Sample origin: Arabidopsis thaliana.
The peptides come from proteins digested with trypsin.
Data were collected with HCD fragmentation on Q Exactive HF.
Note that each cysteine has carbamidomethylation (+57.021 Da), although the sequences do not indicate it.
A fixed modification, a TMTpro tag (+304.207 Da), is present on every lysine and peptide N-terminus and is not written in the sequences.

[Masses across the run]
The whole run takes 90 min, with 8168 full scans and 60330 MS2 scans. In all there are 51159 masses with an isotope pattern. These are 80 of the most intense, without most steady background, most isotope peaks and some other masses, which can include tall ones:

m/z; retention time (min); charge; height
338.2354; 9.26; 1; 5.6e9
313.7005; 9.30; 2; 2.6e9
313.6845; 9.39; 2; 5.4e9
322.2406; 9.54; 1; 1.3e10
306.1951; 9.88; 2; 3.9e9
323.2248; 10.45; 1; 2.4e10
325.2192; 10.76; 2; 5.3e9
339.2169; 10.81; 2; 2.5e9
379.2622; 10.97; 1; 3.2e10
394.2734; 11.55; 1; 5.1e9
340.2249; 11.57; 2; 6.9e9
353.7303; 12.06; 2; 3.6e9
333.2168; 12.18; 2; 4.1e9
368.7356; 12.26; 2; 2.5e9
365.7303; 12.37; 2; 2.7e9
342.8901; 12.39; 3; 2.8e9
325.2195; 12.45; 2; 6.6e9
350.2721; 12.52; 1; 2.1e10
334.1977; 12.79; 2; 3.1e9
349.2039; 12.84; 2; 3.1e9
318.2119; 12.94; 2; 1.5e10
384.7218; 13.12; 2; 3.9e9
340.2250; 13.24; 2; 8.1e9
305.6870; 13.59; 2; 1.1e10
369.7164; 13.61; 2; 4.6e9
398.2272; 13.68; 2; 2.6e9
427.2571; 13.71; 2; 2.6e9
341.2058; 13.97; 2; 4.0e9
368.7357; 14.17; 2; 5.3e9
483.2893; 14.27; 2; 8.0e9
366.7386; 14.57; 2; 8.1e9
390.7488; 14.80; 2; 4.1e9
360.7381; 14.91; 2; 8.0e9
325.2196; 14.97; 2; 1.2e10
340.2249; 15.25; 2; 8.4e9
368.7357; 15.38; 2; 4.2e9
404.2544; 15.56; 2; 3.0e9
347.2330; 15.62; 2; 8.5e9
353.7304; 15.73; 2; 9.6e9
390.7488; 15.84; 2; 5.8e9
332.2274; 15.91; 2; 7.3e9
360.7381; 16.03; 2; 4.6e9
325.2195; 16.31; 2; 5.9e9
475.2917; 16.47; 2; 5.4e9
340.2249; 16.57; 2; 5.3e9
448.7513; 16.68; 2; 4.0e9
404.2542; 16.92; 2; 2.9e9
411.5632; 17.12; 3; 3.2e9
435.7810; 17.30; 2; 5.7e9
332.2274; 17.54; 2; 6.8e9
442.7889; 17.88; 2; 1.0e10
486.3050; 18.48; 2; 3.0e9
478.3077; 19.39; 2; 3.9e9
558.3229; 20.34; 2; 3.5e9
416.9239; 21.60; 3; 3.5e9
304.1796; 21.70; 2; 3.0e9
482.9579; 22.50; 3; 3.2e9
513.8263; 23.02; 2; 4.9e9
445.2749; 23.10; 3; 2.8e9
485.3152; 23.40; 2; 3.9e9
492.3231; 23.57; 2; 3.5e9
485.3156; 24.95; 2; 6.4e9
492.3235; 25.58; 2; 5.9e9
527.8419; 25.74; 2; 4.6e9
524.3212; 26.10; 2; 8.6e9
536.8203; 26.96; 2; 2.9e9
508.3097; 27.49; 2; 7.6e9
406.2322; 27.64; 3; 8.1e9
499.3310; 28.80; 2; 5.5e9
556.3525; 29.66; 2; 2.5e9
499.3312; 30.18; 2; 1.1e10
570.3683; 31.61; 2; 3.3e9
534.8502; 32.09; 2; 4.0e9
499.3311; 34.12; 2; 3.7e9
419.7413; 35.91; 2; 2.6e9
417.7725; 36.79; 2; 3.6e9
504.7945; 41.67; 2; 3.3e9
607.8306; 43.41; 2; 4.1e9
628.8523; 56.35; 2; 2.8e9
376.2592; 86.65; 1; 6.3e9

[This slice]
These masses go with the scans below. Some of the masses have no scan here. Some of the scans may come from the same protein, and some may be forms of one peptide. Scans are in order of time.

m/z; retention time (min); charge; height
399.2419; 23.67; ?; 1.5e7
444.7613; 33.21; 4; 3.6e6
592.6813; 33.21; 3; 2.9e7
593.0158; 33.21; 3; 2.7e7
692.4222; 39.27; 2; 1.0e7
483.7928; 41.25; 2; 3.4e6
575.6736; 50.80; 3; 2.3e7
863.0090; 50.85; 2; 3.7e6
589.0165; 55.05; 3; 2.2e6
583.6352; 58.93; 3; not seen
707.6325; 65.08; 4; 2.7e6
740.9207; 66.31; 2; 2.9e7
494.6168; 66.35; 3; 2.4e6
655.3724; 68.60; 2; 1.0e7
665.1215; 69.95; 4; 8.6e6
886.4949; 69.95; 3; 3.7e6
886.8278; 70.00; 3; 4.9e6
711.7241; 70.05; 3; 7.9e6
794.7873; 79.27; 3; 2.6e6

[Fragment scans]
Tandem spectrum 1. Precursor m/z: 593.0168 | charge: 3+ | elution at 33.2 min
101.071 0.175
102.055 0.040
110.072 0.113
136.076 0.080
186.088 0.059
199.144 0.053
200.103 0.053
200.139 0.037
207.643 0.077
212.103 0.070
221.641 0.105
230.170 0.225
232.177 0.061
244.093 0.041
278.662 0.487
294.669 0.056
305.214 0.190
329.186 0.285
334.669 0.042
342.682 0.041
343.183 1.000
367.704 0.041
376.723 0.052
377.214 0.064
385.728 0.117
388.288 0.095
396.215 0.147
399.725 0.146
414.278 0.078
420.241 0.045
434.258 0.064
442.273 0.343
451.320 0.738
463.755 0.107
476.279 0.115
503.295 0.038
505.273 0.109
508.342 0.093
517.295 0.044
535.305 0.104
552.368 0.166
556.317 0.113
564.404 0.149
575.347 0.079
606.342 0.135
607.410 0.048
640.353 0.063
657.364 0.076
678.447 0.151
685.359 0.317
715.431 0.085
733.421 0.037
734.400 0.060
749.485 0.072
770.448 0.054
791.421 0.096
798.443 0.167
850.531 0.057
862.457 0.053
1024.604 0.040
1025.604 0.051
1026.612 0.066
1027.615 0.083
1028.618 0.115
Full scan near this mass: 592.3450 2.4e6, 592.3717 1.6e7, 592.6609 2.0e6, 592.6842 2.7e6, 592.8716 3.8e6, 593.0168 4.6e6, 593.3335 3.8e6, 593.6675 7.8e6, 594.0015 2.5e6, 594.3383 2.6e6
Matches:
  HNEIQTANIK picked at isotope +1 (near certain, 99%)
Ion assignments: 101.07 (imm. Q), 102.06 (imm. E), 110.07 (imm. H), 186.09 (internal AN), 221.64 (b1 2+), 244.09 (internal NE), 278.66 (b2 2+), 305.21 (whole tag), 334.67 (b3-NH3 2+), 343.18 (b3 2+), 399.73 (b4 2+), 414.28 (a1), 442.27 (b1), 451.32 (y1), 463.76 (b5 2+), 505.27 (b6-H2O 2+), 556.32 (b2), 564.40 (y2), 657.36 (a3), 678.45 (y3), 685.36 (b3), 749.49 (y4), 770.45 (a4), 798.44 (b4), 850.53 (y5)

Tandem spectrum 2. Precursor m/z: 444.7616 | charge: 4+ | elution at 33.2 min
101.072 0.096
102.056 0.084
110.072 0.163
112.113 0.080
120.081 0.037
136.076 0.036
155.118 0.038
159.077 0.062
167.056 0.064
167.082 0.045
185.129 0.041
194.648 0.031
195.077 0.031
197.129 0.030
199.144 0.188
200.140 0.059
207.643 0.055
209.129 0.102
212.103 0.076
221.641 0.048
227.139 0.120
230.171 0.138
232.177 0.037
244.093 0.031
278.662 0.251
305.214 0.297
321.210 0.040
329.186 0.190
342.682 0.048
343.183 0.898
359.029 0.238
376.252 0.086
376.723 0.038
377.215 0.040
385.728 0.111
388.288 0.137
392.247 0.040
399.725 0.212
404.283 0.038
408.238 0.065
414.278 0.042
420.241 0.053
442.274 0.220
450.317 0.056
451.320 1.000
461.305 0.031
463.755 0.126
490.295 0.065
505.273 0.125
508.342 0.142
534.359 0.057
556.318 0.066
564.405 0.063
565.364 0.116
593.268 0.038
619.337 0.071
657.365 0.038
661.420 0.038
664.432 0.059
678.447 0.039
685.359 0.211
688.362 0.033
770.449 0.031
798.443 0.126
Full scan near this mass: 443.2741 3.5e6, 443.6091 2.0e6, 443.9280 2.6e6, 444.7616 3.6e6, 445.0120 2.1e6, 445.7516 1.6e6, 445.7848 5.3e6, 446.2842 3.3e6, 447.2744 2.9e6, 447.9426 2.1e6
Matches:
  HNEIQTANIK (near certain, 99%)
Ion assignments: 101.07 (imm. Q), 102.06 (imm. E), 110.07 (imm. H), 221.64 (b1 2+), 244.09 (internal NE), 278.66 (b2 2+), 305.21 (whole tag), 343.18 (b3 2+), 399.73 (b4 2+), 414.28 (a1), 442.27 (b1), 451.32 (y1), 463.76 (b5 2+), 505.27 (b6-H2O 2+), 556.32 (b2), 564.41 (y2), 657.37 (a3), 661.42 (y3-NH3), 678.45 (y3), 685.36 (b3), 770.45 (a4), 798.44 (b4)

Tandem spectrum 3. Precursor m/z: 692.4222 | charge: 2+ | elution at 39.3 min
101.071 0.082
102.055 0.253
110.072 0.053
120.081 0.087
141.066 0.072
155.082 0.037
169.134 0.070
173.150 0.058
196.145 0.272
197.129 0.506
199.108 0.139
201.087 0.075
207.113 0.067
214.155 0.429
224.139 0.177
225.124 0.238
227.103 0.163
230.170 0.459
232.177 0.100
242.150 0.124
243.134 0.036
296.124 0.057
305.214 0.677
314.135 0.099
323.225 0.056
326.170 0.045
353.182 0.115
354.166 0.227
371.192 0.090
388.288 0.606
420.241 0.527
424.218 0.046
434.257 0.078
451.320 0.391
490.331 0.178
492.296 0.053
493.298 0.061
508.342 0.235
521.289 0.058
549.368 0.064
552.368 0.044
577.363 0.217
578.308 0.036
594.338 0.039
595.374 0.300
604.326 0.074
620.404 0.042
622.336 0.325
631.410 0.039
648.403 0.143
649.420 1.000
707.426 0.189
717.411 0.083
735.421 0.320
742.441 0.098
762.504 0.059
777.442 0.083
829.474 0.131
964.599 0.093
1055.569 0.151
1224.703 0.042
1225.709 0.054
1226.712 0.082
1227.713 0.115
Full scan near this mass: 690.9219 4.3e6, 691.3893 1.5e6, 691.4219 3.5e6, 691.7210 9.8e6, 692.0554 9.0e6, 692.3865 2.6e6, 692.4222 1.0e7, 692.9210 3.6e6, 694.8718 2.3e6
Matches:
  ETSIPTK (near certain, 98%)
Ion assignments: 102.06 (imm. E), 305.21 (whole tag), 434.26 (b1), 451.32 (y1), 552.37 (y2), 594.34 (a3), 604.33 (b3-H2O), 622.34 (b3), 631.41 (y3-H2O), 649.42 (y3), 707.43 (a4), 717.41 (b4-H2O), 735.42 (b4), 762.50 (y4)

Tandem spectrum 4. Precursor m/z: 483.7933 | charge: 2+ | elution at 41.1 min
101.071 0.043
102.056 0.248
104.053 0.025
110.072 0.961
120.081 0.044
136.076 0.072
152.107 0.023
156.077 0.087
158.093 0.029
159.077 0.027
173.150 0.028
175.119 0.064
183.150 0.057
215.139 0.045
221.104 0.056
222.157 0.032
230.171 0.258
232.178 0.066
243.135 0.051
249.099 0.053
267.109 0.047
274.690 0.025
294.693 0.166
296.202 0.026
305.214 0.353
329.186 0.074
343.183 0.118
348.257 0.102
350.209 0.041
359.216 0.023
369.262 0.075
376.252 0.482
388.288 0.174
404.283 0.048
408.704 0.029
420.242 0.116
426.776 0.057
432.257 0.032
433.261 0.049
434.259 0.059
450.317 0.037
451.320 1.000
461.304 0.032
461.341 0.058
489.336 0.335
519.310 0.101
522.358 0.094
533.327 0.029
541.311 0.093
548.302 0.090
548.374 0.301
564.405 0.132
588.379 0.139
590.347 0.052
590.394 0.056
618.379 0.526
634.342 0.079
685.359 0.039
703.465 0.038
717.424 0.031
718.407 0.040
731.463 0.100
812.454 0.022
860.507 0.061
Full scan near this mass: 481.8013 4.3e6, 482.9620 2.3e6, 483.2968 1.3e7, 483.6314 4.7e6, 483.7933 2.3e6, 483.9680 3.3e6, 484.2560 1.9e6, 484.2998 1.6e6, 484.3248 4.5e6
Matches: no peptide assigned

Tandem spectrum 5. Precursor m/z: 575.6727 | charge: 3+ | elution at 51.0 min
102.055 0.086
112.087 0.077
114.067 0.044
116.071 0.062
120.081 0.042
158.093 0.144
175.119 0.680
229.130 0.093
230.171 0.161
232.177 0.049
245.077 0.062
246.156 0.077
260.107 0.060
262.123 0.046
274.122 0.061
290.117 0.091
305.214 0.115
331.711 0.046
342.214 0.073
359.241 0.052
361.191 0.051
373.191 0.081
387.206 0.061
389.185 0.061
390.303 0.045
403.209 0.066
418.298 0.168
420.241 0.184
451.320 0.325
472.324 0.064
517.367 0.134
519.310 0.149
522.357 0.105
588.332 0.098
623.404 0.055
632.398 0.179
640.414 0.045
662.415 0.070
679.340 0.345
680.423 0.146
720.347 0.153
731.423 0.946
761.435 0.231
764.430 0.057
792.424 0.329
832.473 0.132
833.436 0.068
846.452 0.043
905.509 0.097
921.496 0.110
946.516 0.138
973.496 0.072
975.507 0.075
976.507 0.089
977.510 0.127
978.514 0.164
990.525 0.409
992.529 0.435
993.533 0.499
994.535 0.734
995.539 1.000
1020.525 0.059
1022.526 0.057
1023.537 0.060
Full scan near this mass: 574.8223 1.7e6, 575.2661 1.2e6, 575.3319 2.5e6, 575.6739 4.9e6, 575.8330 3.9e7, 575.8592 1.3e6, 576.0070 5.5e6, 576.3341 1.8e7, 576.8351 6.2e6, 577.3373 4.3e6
Matches:
  LVDEANVGTAK (near certain, 99%)
Ion assignments: 102.06 (imm. E), 305.21 (whole tag), 331.71 (y4-H2O 2+), 390.30 (a1), 418.30 (b1), 451.32 (y1), 517.37 (b2), 522.36 (y2), 623.40 (y3), 632.40 (b3), 662.42 (y4-H2O), 680.42 (y4), 761.44 (b4), 832.47 (b5), 946.52 (b6)

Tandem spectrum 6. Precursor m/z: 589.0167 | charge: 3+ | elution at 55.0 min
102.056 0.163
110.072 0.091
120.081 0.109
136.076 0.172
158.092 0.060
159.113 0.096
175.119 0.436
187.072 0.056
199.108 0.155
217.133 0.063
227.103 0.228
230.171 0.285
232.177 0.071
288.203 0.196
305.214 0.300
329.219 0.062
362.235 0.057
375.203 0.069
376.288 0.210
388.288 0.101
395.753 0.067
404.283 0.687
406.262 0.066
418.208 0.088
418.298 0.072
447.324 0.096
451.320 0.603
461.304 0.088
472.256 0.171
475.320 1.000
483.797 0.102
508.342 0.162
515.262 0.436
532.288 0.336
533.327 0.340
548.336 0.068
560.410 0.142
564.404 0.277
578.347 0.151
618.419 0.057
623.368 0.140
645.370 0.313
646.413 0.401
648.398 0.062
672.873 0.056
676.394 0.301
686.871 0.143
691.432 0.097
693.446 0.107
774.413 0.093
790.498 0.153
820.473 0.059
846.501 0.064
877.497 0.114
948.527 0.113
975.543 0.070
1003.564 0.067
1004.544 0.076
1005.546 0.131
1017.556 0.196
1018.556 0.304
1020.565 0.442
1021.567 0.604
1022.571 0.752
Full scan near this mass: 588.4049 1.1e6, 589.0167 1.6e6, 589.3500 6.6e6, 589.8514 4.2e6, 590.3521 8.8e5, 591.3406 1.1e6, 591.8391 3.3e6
Matches:
  VGSQLGEPEIK (near certain, 99%)
Ion assignments: 102.06 (imm. E), 305.21 (whole tag), 376.29 (a1), 395.75 (y4 2+), 404.28 (b1), 451.32 (y1), 461.30 (b2), 548.34 (b3), 564.40 (y2), 648.40 (a4), 672.87 (y10-NH3 2+), 676.39 (b4), 693.45 (y3), 790.50 (y4), 846.50 (b6), 975.54 (b7)

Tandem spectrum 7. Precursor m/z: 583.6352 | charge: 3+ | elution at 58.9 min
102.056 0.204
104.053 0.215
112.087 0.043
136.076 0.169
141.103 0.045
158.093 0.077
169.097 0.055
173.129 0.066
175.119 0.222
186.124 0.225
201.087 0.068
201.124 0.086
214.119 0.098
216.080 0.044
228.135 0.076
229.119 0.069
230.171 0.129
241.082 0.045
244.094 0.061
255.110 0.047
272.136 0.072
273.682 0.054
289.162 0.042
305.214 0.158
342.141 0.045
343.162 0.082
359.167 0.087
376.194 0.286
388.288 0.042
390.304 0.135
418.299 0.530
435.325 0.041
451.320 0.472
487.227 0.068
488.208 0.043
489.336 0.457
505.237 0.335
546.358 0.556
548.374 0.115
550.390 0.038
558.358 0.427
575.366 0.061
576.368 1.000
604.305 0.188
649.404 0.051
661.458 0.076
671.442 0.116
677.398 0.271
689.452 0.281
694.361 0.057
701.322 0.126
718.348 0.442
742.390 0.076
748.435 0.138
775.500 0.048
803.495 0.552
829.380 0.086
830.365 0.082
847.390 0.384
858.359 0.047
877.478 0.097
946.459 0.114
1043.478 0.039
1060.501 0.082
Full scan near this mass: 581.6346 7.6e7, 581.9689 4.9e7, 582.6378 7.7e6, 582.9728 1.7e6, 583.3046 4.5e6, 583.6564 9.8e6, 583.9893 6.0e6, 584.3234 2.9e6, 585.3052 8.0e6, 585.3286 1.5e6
Matches:
  LQMAEECMK picked at isotope +1 (very likely, 90%)
Ion assignments: 102.06 (imm. E), 104.05 (imm. M), 305.21 (whole tag), 390.30 (a1), 418.30 (b1), 451.32 (y1), 546.36 (b2), 649.40 (a3), 677.40 (b3), 742.39 (y3), 748.44 (b4), 877.48 (b5)

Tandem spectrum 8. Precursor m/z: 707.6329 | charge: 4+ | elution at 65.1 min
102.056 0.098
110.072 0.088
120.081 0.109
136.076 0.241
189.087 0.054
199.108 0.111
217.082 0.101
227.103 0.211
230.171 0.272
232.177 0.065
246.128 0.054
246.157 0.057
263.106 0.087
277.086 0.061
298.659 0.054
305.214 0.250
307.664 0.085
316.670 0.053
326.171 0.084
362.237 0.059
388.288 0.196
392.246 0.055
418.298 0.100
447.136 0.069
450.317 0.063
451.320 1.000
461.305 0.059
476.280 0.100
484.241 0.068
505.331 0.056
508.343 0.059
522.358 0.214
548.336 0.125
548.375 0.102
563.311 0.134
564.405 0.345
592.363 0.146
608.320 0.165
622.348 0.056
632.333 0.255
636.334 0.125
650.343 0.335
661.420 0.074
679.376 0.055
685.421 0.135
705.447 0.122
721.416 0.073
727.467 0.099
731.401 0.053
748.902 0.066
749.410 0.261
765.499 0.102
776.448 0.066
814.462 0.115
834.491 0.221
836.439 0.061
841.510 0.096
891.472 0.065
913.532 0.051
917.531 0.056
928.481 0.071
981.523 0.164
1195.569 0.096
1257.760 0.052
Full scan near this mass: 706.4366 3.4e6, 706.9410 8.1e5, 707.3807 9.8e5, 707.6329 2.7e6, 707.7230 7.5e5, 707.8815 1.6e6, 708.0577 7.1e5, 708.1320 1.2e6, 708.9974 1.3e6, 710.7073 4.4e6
Matches:
  GNSSVSEDDIKDMNYLK (near certain, 99%)
Ion assignments: 102.06 (imm. E), 136.08 (imm. Y), 305.21 (whole tag), 362.24 (b1), 447.14 (internal SEDD), 451.32 (y1), 476.28 (b2), 563.31 (b3), 564.41 (y2), 622.35 (a4), 632.33 (b4-H2O), 650.34 (b4), 661.42 (internal DIK), 679.38 (internal KDM), 721.42 (a5), 727.47 (y3), 731.40 (b5-H2O), 749.41 (b5), 776.45 (internal DDIK), 836.44 (b6), 841.51 (y4), 928.48 (b12 2+)

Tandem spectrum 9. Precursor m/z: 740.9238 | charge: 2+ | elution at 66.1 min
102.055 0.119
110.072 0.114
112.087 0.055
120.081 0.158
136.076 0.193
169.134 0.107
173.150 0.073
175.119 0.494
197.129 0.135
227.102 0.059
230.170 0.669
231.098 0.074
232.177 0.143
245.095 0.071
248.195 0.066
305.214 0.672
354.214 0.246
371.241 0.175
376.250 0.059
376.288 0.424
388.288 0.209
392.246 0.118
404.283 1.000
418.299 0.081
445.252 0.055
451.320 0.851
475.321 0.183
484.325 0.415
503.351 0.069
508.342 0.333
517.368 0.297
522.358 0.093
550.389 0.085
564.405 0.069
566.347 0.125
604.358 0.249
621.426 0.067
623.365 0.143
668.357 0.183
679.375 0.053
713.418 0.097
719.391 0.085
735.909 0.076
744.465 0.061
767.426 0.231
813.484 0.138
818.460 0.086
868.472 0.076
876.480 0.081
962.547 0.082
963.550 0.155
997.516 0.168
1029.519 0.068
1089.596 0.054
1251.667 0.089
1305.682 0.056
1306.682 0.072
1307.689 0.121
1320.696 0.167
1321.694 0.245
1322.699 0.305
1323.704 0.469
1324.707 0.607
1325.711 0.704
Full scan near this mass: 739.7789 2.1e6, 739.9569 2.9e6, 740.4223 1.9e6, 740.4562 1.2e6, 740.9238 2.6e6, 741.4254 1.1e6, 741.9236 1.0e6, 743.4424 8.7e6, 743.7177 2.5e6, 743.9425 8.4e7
Matches:
  SFEVTELPVR (near certain, 99%)
Ion assignments: 102.06 (imm. E), 112.09 (imm. R-NH3), 120.08 (imm. F), 175.12 (y1), 305.21 (whole tag), 354.21 (y3-NH3), 371.24 (y3), 392.25 (b1), 484.33 (y4), 668.36 (b3), 767.43 (b4), 813.48 (y7), 868.47 (b5), 997.52 (b6), 1089.60 (y9)

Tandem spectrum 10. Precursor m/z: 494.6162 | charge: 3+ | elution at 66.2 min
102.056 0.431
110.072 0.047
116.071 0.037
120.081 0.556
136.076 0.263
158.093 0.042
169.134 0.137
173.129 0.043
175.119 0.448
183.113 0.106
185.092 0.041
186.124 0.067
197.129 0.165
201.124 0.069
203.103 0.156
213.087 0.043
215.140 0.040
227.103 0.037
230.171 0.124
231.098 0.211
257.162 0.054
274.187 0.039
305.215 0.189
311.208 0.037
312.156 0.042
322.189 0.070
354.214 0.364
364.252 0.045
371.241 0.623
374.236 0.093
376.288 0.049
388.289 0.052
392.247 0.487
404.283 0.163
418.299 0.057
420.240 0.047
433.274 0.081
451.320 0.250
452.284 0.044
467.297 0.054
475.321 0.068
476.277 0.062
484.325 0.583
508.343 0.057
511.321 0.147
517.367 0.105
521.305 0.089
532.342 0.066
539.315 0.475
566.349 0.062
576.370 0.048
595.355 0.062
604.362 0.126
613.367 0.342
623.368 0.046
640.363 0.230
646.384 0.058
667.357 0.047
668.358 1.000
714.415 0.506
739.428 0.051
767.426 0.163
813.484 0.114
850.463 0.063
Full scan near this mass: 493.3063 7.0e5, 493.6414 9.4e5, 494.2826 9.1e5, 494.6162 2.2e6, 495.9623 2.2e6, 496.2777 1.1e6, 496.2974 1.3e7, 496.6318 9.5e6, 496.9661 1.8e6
Matches:
  SFEVTELPVR picked at isotope +1 (near certain, 99%)
Ion assignments: 102.06 (imm. E), 120.08 (imm. F), 158.09 (y1-NH3), 169.13 (internal PV-CO), 173.13 (internal VT-CO), 175.12 (y1), 183.11 (internal VT-H2O), 186.12 (y3 2+), 197.13 (internal PV), 201.12 (internal VT), 203.10 (internal TE-CO), 213.09 (internal TE-H2O), 231.10 (internal TE), 257.16 (y2-NH3), 274.19 (y2), 305.22 (whole tag), 354.21 (y3-NH3), 364.25 (a1), 371.24 (y3), 392.25 (b1), 467.30 (y4-NH3), 484.33 (y4), 511.32 (a2), 521.31 (b2-H2O), 539.32 (b2), 595.36 (y5-H2O), 613.37 (y5), 640.36 (a3), 668.36 (b3), 714.42 (y6), 739.43 (a4), 767.43 (b4), 813.48 (y7), 850.46 (b5-H2O)

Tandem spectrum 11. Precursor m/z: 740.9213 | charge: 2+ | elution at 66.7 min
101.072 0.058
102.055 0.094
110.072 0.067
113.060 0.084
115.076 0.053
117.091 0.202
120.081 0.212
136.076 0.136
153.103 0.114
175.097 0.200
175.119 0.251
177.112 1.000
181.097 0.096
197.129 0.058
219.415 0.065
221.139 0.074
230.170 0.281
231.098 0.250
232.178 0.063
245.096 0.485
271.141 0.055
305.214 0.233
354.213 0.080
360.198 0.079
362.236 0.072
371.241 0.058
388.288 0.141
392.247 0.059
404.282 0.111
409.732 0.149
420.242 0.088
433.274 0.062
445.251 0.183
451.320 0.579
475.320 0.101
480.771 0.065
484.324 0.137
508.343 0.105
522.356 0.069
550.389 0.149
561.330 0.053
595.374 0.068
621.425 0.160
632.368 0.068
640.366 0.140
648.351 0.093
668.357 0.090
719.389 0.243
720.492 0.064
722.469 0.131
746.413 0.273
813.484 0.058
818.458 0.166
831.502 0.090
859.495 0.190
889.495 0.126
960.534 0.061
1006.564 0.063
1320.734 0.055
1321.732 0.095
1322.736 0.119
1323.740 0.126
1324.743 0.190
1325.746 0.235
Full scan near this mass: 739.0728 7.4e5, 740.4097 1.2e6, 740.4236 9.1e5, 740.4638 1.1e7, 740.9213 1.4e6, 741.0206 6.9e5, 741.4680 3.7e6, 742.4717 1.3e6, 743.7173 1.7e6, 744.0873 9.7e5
The same precursor as scan 9. The peaks in common include that scan's b1, b3, y1, y3, y4 and y7.
Matches:
  SFEVTELPVR (very likely, 90%)
Ion assignments: 102.06 (imm. E), 120.08 (imm. F), 175.12 (y1), 305.21 (whole tag), 354.21 (y3-NH3), 371.24 (y3), 392.25 (b1), 484.32 (y4), 640.37 (a3), 668.36 (b3), 813.48 (y7)

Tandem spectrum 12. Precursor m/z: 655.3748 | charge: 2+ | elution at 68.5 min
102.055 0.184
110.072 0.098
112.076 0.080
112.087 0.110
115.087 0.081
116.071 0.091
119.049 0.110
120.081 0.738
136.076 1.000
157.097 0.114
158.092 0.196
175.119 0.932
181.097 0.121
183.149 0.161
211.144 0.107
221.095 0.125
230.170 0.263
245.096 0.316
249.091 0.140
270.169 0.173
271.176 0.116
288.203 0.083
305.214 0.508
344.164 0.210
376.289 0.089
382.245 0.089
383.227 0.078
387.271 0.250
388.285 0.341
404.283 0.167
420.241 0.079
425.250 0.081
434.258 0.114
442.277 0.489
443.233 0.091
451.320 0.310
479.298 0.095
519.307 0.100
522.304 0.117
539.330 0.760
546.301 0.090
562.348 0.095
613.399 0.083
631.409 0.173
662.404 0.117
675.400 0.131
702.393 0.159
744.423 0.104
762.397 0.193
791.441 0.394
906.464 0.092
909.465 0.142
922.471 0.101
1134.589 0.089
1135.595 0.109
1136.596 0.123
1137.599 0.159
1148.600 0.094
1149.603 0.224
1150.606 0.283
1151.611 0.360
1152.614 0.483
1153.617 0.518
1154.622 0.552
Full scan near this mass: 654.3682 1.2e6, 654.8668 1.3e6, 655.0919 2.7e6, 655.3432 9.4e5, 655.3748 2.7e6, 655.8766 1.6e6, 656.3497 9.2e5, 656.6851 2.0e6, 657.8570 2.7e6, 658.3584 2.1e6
Matches:
  VDENFLLR (near certain, 99%)
Ion assignments: 102.06 (imm. E), 112.09 (imm. R-NH3), 120.08 (imm. F), 158.09 (y1-NH3), 175.12 (y1), 271.18 (y2-NH3), 288.20 (y2), 305.21 (whole tag), 376.29 (a1), 404.28 (b1), 519.31 (b2), 662.40 (y5), 762.40 (b4), 791.44 (y6), 906.46 (y7), 909.47 (b5)

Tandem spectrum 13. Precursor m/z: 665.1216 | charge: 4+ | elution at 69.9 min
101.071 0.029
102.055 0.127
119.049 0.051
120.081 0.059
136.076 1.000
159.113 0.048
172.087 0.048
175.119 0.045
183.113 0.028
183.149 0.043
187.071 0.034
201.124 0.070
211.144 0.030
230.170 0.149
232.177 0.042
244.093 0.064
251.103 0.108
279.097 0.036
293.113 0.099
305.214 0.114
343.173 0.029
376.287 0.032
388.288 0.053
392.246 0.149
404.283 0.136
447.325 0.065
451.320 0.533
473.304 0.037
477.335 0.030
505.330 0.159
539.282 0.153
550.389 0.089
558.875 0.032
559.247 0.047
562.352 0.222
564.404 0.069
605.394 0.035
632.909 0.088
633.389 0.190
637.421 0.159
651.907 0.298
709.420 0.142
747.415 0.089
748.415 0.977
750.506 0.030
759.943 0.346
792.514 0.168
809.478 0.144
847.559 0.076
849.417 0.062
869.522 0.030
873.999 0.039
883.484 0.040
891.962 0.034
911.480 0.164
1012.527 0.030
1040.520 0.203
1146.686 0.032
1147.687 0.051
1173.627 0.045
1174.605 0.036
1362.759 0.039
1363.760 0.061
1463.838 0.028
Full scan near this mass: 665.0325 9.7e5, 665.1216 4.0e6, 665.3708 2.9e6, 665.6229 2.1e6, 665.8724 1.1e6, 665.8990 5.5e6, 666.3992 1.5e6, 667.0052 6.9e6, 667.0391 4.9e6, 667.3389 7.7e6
Matches:
  SIGADYEVTDGERLPLSVK (near certain, 99%)
Ion assignments: 102.06 (imm. E), 136.08 (imm. Y), 183.11 (internal VT-H2O), 183.15 (internal LP-CO), 187.07 (internal AD), 201.12 (internal VT), 211.14 (internal LP), 244.09 (internal GAD), 251.10 (internal DY-CO), 279.10 (internal DY), 293.11 (internal YE), 305.21 (whole tag), 343.17 (internal GER), 392.25 (b1), 451.32 (y1), 477.34 (a2), 505.33 (b2), 550.39 (y2), 558.88 (y7 2+), 562.35 (b3), 605.39 (a4), 633.39 (b4), 637.42 (y3), 651.91 (y9 2+), 709.42 (y10 2+), 748.42 (b5), 750.51 (y4), 759.94 (y11 2+), 809.48 (y12 2+), 847.56 (y5), 849.42 (b13 2+), 874.00 (y13 2+), 883.48 (a6), 911.48 (b6), 1012.53 (a7), 1040.52 (b7)

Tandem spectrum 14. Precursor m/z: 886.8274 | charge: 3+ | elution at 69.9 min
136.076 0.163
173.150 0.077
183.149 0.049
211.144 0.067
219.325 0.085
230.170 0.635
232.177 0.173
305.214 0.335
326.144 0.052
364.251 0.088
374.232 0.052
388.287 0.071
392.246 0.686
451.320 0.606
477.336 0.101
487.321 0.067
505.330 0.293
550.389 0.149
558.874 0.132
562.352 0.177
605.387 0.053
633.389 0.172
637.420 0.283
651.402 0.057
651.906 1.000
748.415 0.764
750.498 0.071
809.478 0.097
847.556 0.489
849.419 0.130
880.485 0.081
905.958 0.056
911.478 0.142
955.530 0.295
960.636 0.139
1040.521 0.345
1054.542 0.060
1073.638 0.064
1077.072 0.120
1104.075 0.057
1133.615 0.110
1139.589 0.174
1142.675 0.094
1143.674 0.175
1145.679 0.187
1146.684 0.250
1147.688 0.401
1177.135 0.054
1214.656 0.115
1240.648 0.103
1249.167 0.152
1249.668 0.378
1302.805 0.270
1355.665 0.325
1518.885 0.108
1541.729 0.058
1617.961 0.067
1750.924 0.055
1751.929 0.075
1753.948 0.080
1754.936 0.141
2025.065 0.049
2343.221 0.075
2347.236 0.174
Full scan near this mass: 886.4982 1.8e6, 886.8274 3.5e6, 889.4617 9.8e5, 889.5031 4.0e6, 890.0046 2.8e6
Matches:
  SIGADYEVTDGERLPLSVK picked at isotope +1 (near certain, 99%)
Ion assignments: 136.08 (imm. Y), 183.15 (internal LP-CO), 211.14 (internal LP), 305.21 (whole tag), 364.25 (a1), 392.25 (b1), 451.32 (y1), 477.34 (a2), 487.32 (b2-H2O), 505.33 (b2), 550.39 (y2), 558.87 (y7 2+), 562.35 (b3), 633.39 (b4), 637.42 (y3), 651.91 (y9 2+), 748.42 (b5), 750.50 (y4), 809.48 (y12 2+), 847.56 (y5), 849.42 (b13 2+), 880.49 (p-H2O 3+), 905.96 (b14 2+), 911.48 (b6), 955.53 (y14 2+), 960.64 (y6), 1040.52 (b7), 1054.54 (b17 2+), 1077.07 (y17 2+), 1104.08 (b18 2+), 1133.62 (y18 2+), 1139.59 (b8), 1240.65 (b9), 1302.81 (y9), 1355.67 (b10), 1518.89 (y11), 1541.73 (b12), 1617.96 (y12), 2025.07 (y15)

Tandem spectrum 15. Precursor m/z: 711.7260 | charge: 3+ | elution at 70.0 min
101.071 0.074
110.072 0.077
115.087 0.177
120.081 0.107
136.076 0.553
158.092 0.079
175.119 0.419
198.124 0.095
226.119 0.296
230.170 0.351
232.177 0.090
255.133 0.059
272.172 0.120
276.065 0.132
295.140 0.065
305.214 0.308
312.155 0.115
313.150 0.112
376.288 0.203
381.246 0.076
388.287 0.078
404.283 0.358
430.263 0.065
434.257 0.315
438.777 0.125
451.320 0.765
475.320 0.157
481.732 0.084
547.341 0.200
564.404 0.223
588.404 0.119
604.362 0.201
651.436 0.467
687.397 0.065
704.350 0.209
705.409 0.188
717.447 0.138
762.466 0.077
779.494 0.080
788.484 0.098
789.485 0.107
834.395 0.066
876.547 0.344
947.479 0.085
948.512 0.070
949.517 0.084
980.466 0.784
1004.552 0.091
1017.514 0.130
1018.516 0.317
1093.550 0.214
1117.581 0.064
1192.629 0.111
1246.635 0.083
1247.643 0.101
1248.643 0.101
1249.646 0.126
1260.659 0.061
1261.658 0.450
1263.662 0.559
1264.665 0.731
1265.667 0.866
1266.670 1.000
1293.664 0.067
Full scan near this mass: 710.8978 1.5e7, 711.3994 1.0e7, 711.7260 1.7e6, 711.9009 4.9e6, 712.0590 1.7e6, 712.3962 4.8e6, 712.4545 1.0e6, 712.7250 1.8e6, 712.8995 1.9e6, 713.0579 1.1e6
Matches:
  ELGTCDLYPQSLK picked at isotope +1 (near certain, 99%)
Ion assignments: 101.07 (imm. Q), 136.08 (imm. Y), 295.14 (internal PQS-H2O), 305.21 (whole tag), 313.15 (internal PQS), 381.25 (y4-H2O 2+), 430.26 (y5-NH3 2+), 434.26 (b1), 438.78 (y5 2+), 451.32 (y1), 547.34 (b2), 564.40 (y2), 604.36 (b3), 651.44 (y3), 687.40 (b4-H2O), 705.41 (b4), 762.47 (y4-NH3), 779.49 (y4), 876.55 (y5), 980.47 (b6), 1093.55 (b7)

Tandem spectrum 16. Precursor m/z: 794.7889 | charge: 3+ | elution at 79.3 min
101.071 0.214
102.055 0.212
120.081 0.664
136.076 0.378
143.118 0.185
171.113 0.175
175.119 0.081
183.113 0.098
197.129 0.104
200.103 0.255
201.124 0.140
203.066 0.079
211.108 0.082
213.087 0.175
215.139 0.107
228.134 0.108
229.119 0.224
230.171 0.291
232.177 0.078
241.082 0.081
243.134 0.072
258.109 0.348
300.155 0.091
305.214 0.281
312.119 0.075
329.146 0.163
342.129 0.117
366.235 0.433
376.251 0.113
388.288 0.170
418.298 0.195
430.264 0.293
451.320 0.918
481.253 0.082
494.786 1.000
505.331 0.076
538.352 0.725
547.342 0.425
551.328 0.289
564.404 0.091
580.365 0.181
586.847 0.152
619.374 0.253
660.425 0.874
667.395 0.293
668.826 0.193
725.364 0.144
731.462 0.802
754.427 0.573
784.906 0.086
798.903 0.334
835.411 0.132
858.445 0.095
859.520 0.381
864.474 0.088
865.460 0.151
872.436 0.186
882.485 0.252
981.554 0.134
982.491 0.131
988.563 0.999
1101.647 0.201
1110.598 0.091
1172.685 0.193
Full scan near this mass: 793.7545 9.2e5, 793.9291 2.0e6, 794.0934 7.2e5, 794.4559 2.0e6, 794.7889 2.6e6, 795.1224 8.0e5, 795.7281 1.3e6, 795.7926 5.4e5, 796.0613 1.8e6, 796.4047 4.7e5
Matches:
  LEIAQEIAVEVQSESK picked at isotope +1 (near certain, 99%)
Ion assignments: 101.07 (imm. Q), 102.06 (imm. E), 143.12 (internal AV-CO), 171.11 (internal AV), 200.10 (internal AQ), 201.12 (internal VE-CO), 211.11 (internal VE-H2O), 215.14 (internal EI-CO), 228.13 (internal VQ), 229.12 (internal VE), 243.13 (internal EI), 258.11 (internal QE), 300.16 (internal AVE), 305.21 (whole tag), 329.15 (internal AQE), 418.30 (b1), 451.32 (y1), 538.35 (y2), 547.34 (b2), 660.43 (b3), 667.40 (y3), 731.46 (b4), 754.43 (y4), 859.52 (b5), 864.47 (y5-H2O), 865.46 (y5-NH3), 882.49 (y5), 981.55 (y6), 988.56 (b6), 1101.65 (b7), 1110.60 (y7), 1172.69 (b8)

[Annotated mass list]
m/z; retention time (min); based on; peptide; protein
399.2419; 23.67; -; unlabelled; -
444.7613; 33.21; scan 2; HNEIQTANIK; At1g52360 (or a close relative)
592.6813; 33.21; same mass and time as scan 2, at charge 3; HNEIQTANIK; At1g52360 (or a close relative)
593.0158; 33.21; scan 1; HNEIQTANIK picked at isotope +1; At1g52360 (or a close relative)
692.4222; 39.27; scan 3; ETSIPTK; At5g10800 (or a close relative)
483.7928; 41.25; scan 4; unlabelled; -
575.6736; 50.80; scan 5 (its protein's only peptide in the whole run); LVDEANVGTAK; ADT3 (rests on one peptide)
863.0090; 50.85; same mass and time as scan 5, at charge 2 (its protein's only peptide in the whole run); LVDEANVGTAK; ADT3 (rests on one peptide)
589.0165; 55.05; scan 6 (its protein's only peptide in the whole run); VGSQLGEPEIK; CPK10 (or a close relative) (rests on one peptide)
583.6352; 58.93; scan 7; LQMAEECMK picked at isotope +1; At1g52360
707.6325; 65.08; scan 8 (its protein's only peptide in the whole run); GNSSVSEDDIKDMNYLK; CYP71A22 (rests on one peptide)
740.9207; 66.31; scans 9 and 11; SFEVTELPVR; At1g52360 (or a close relative)
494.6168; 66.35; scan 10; SFEVTELPVR picked at isotope +1; At1g52360 (or a close relative)
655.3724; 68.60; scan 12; VDENFLLR; At5g10800 (or a close relative)
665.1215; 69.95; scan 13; SIGADYEVTDGERLPLSVK; At1g52360
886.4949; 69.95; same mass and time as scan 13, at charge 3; SIGADYEVTDGERLPLSVK; At1g52360
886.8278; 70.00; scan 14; SIGADYEVTDGERLPLSVK picked at isotope +1; At1g52360
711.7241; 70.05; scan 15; ELGTCDLYPQSLK picked at isotope +1; At1g52360 (or a close relative)
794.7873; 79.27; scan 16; LEIAQEIAVEVQSESK picked at isotope +1; At1g52360

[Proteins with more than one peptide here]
- Scans 1, 2, 7, 9, 10, 11, 13, 14, 15 and 16: 6 peptides of Coatomer subunit beta'-2 (At1g52360, Q9C827). These scans cover residues 52-61, 319-360, 655-670 and 684-692 of its 926 residues. 3 of the peptides could also come from a close relative.
- Scans 3 and 12: 2 peptides of Protein RRC1-like (At5g10800, F4KIA8). These scans cover residues 198-205 and 495-501 of its 947 residues. Each could also come from a close relative.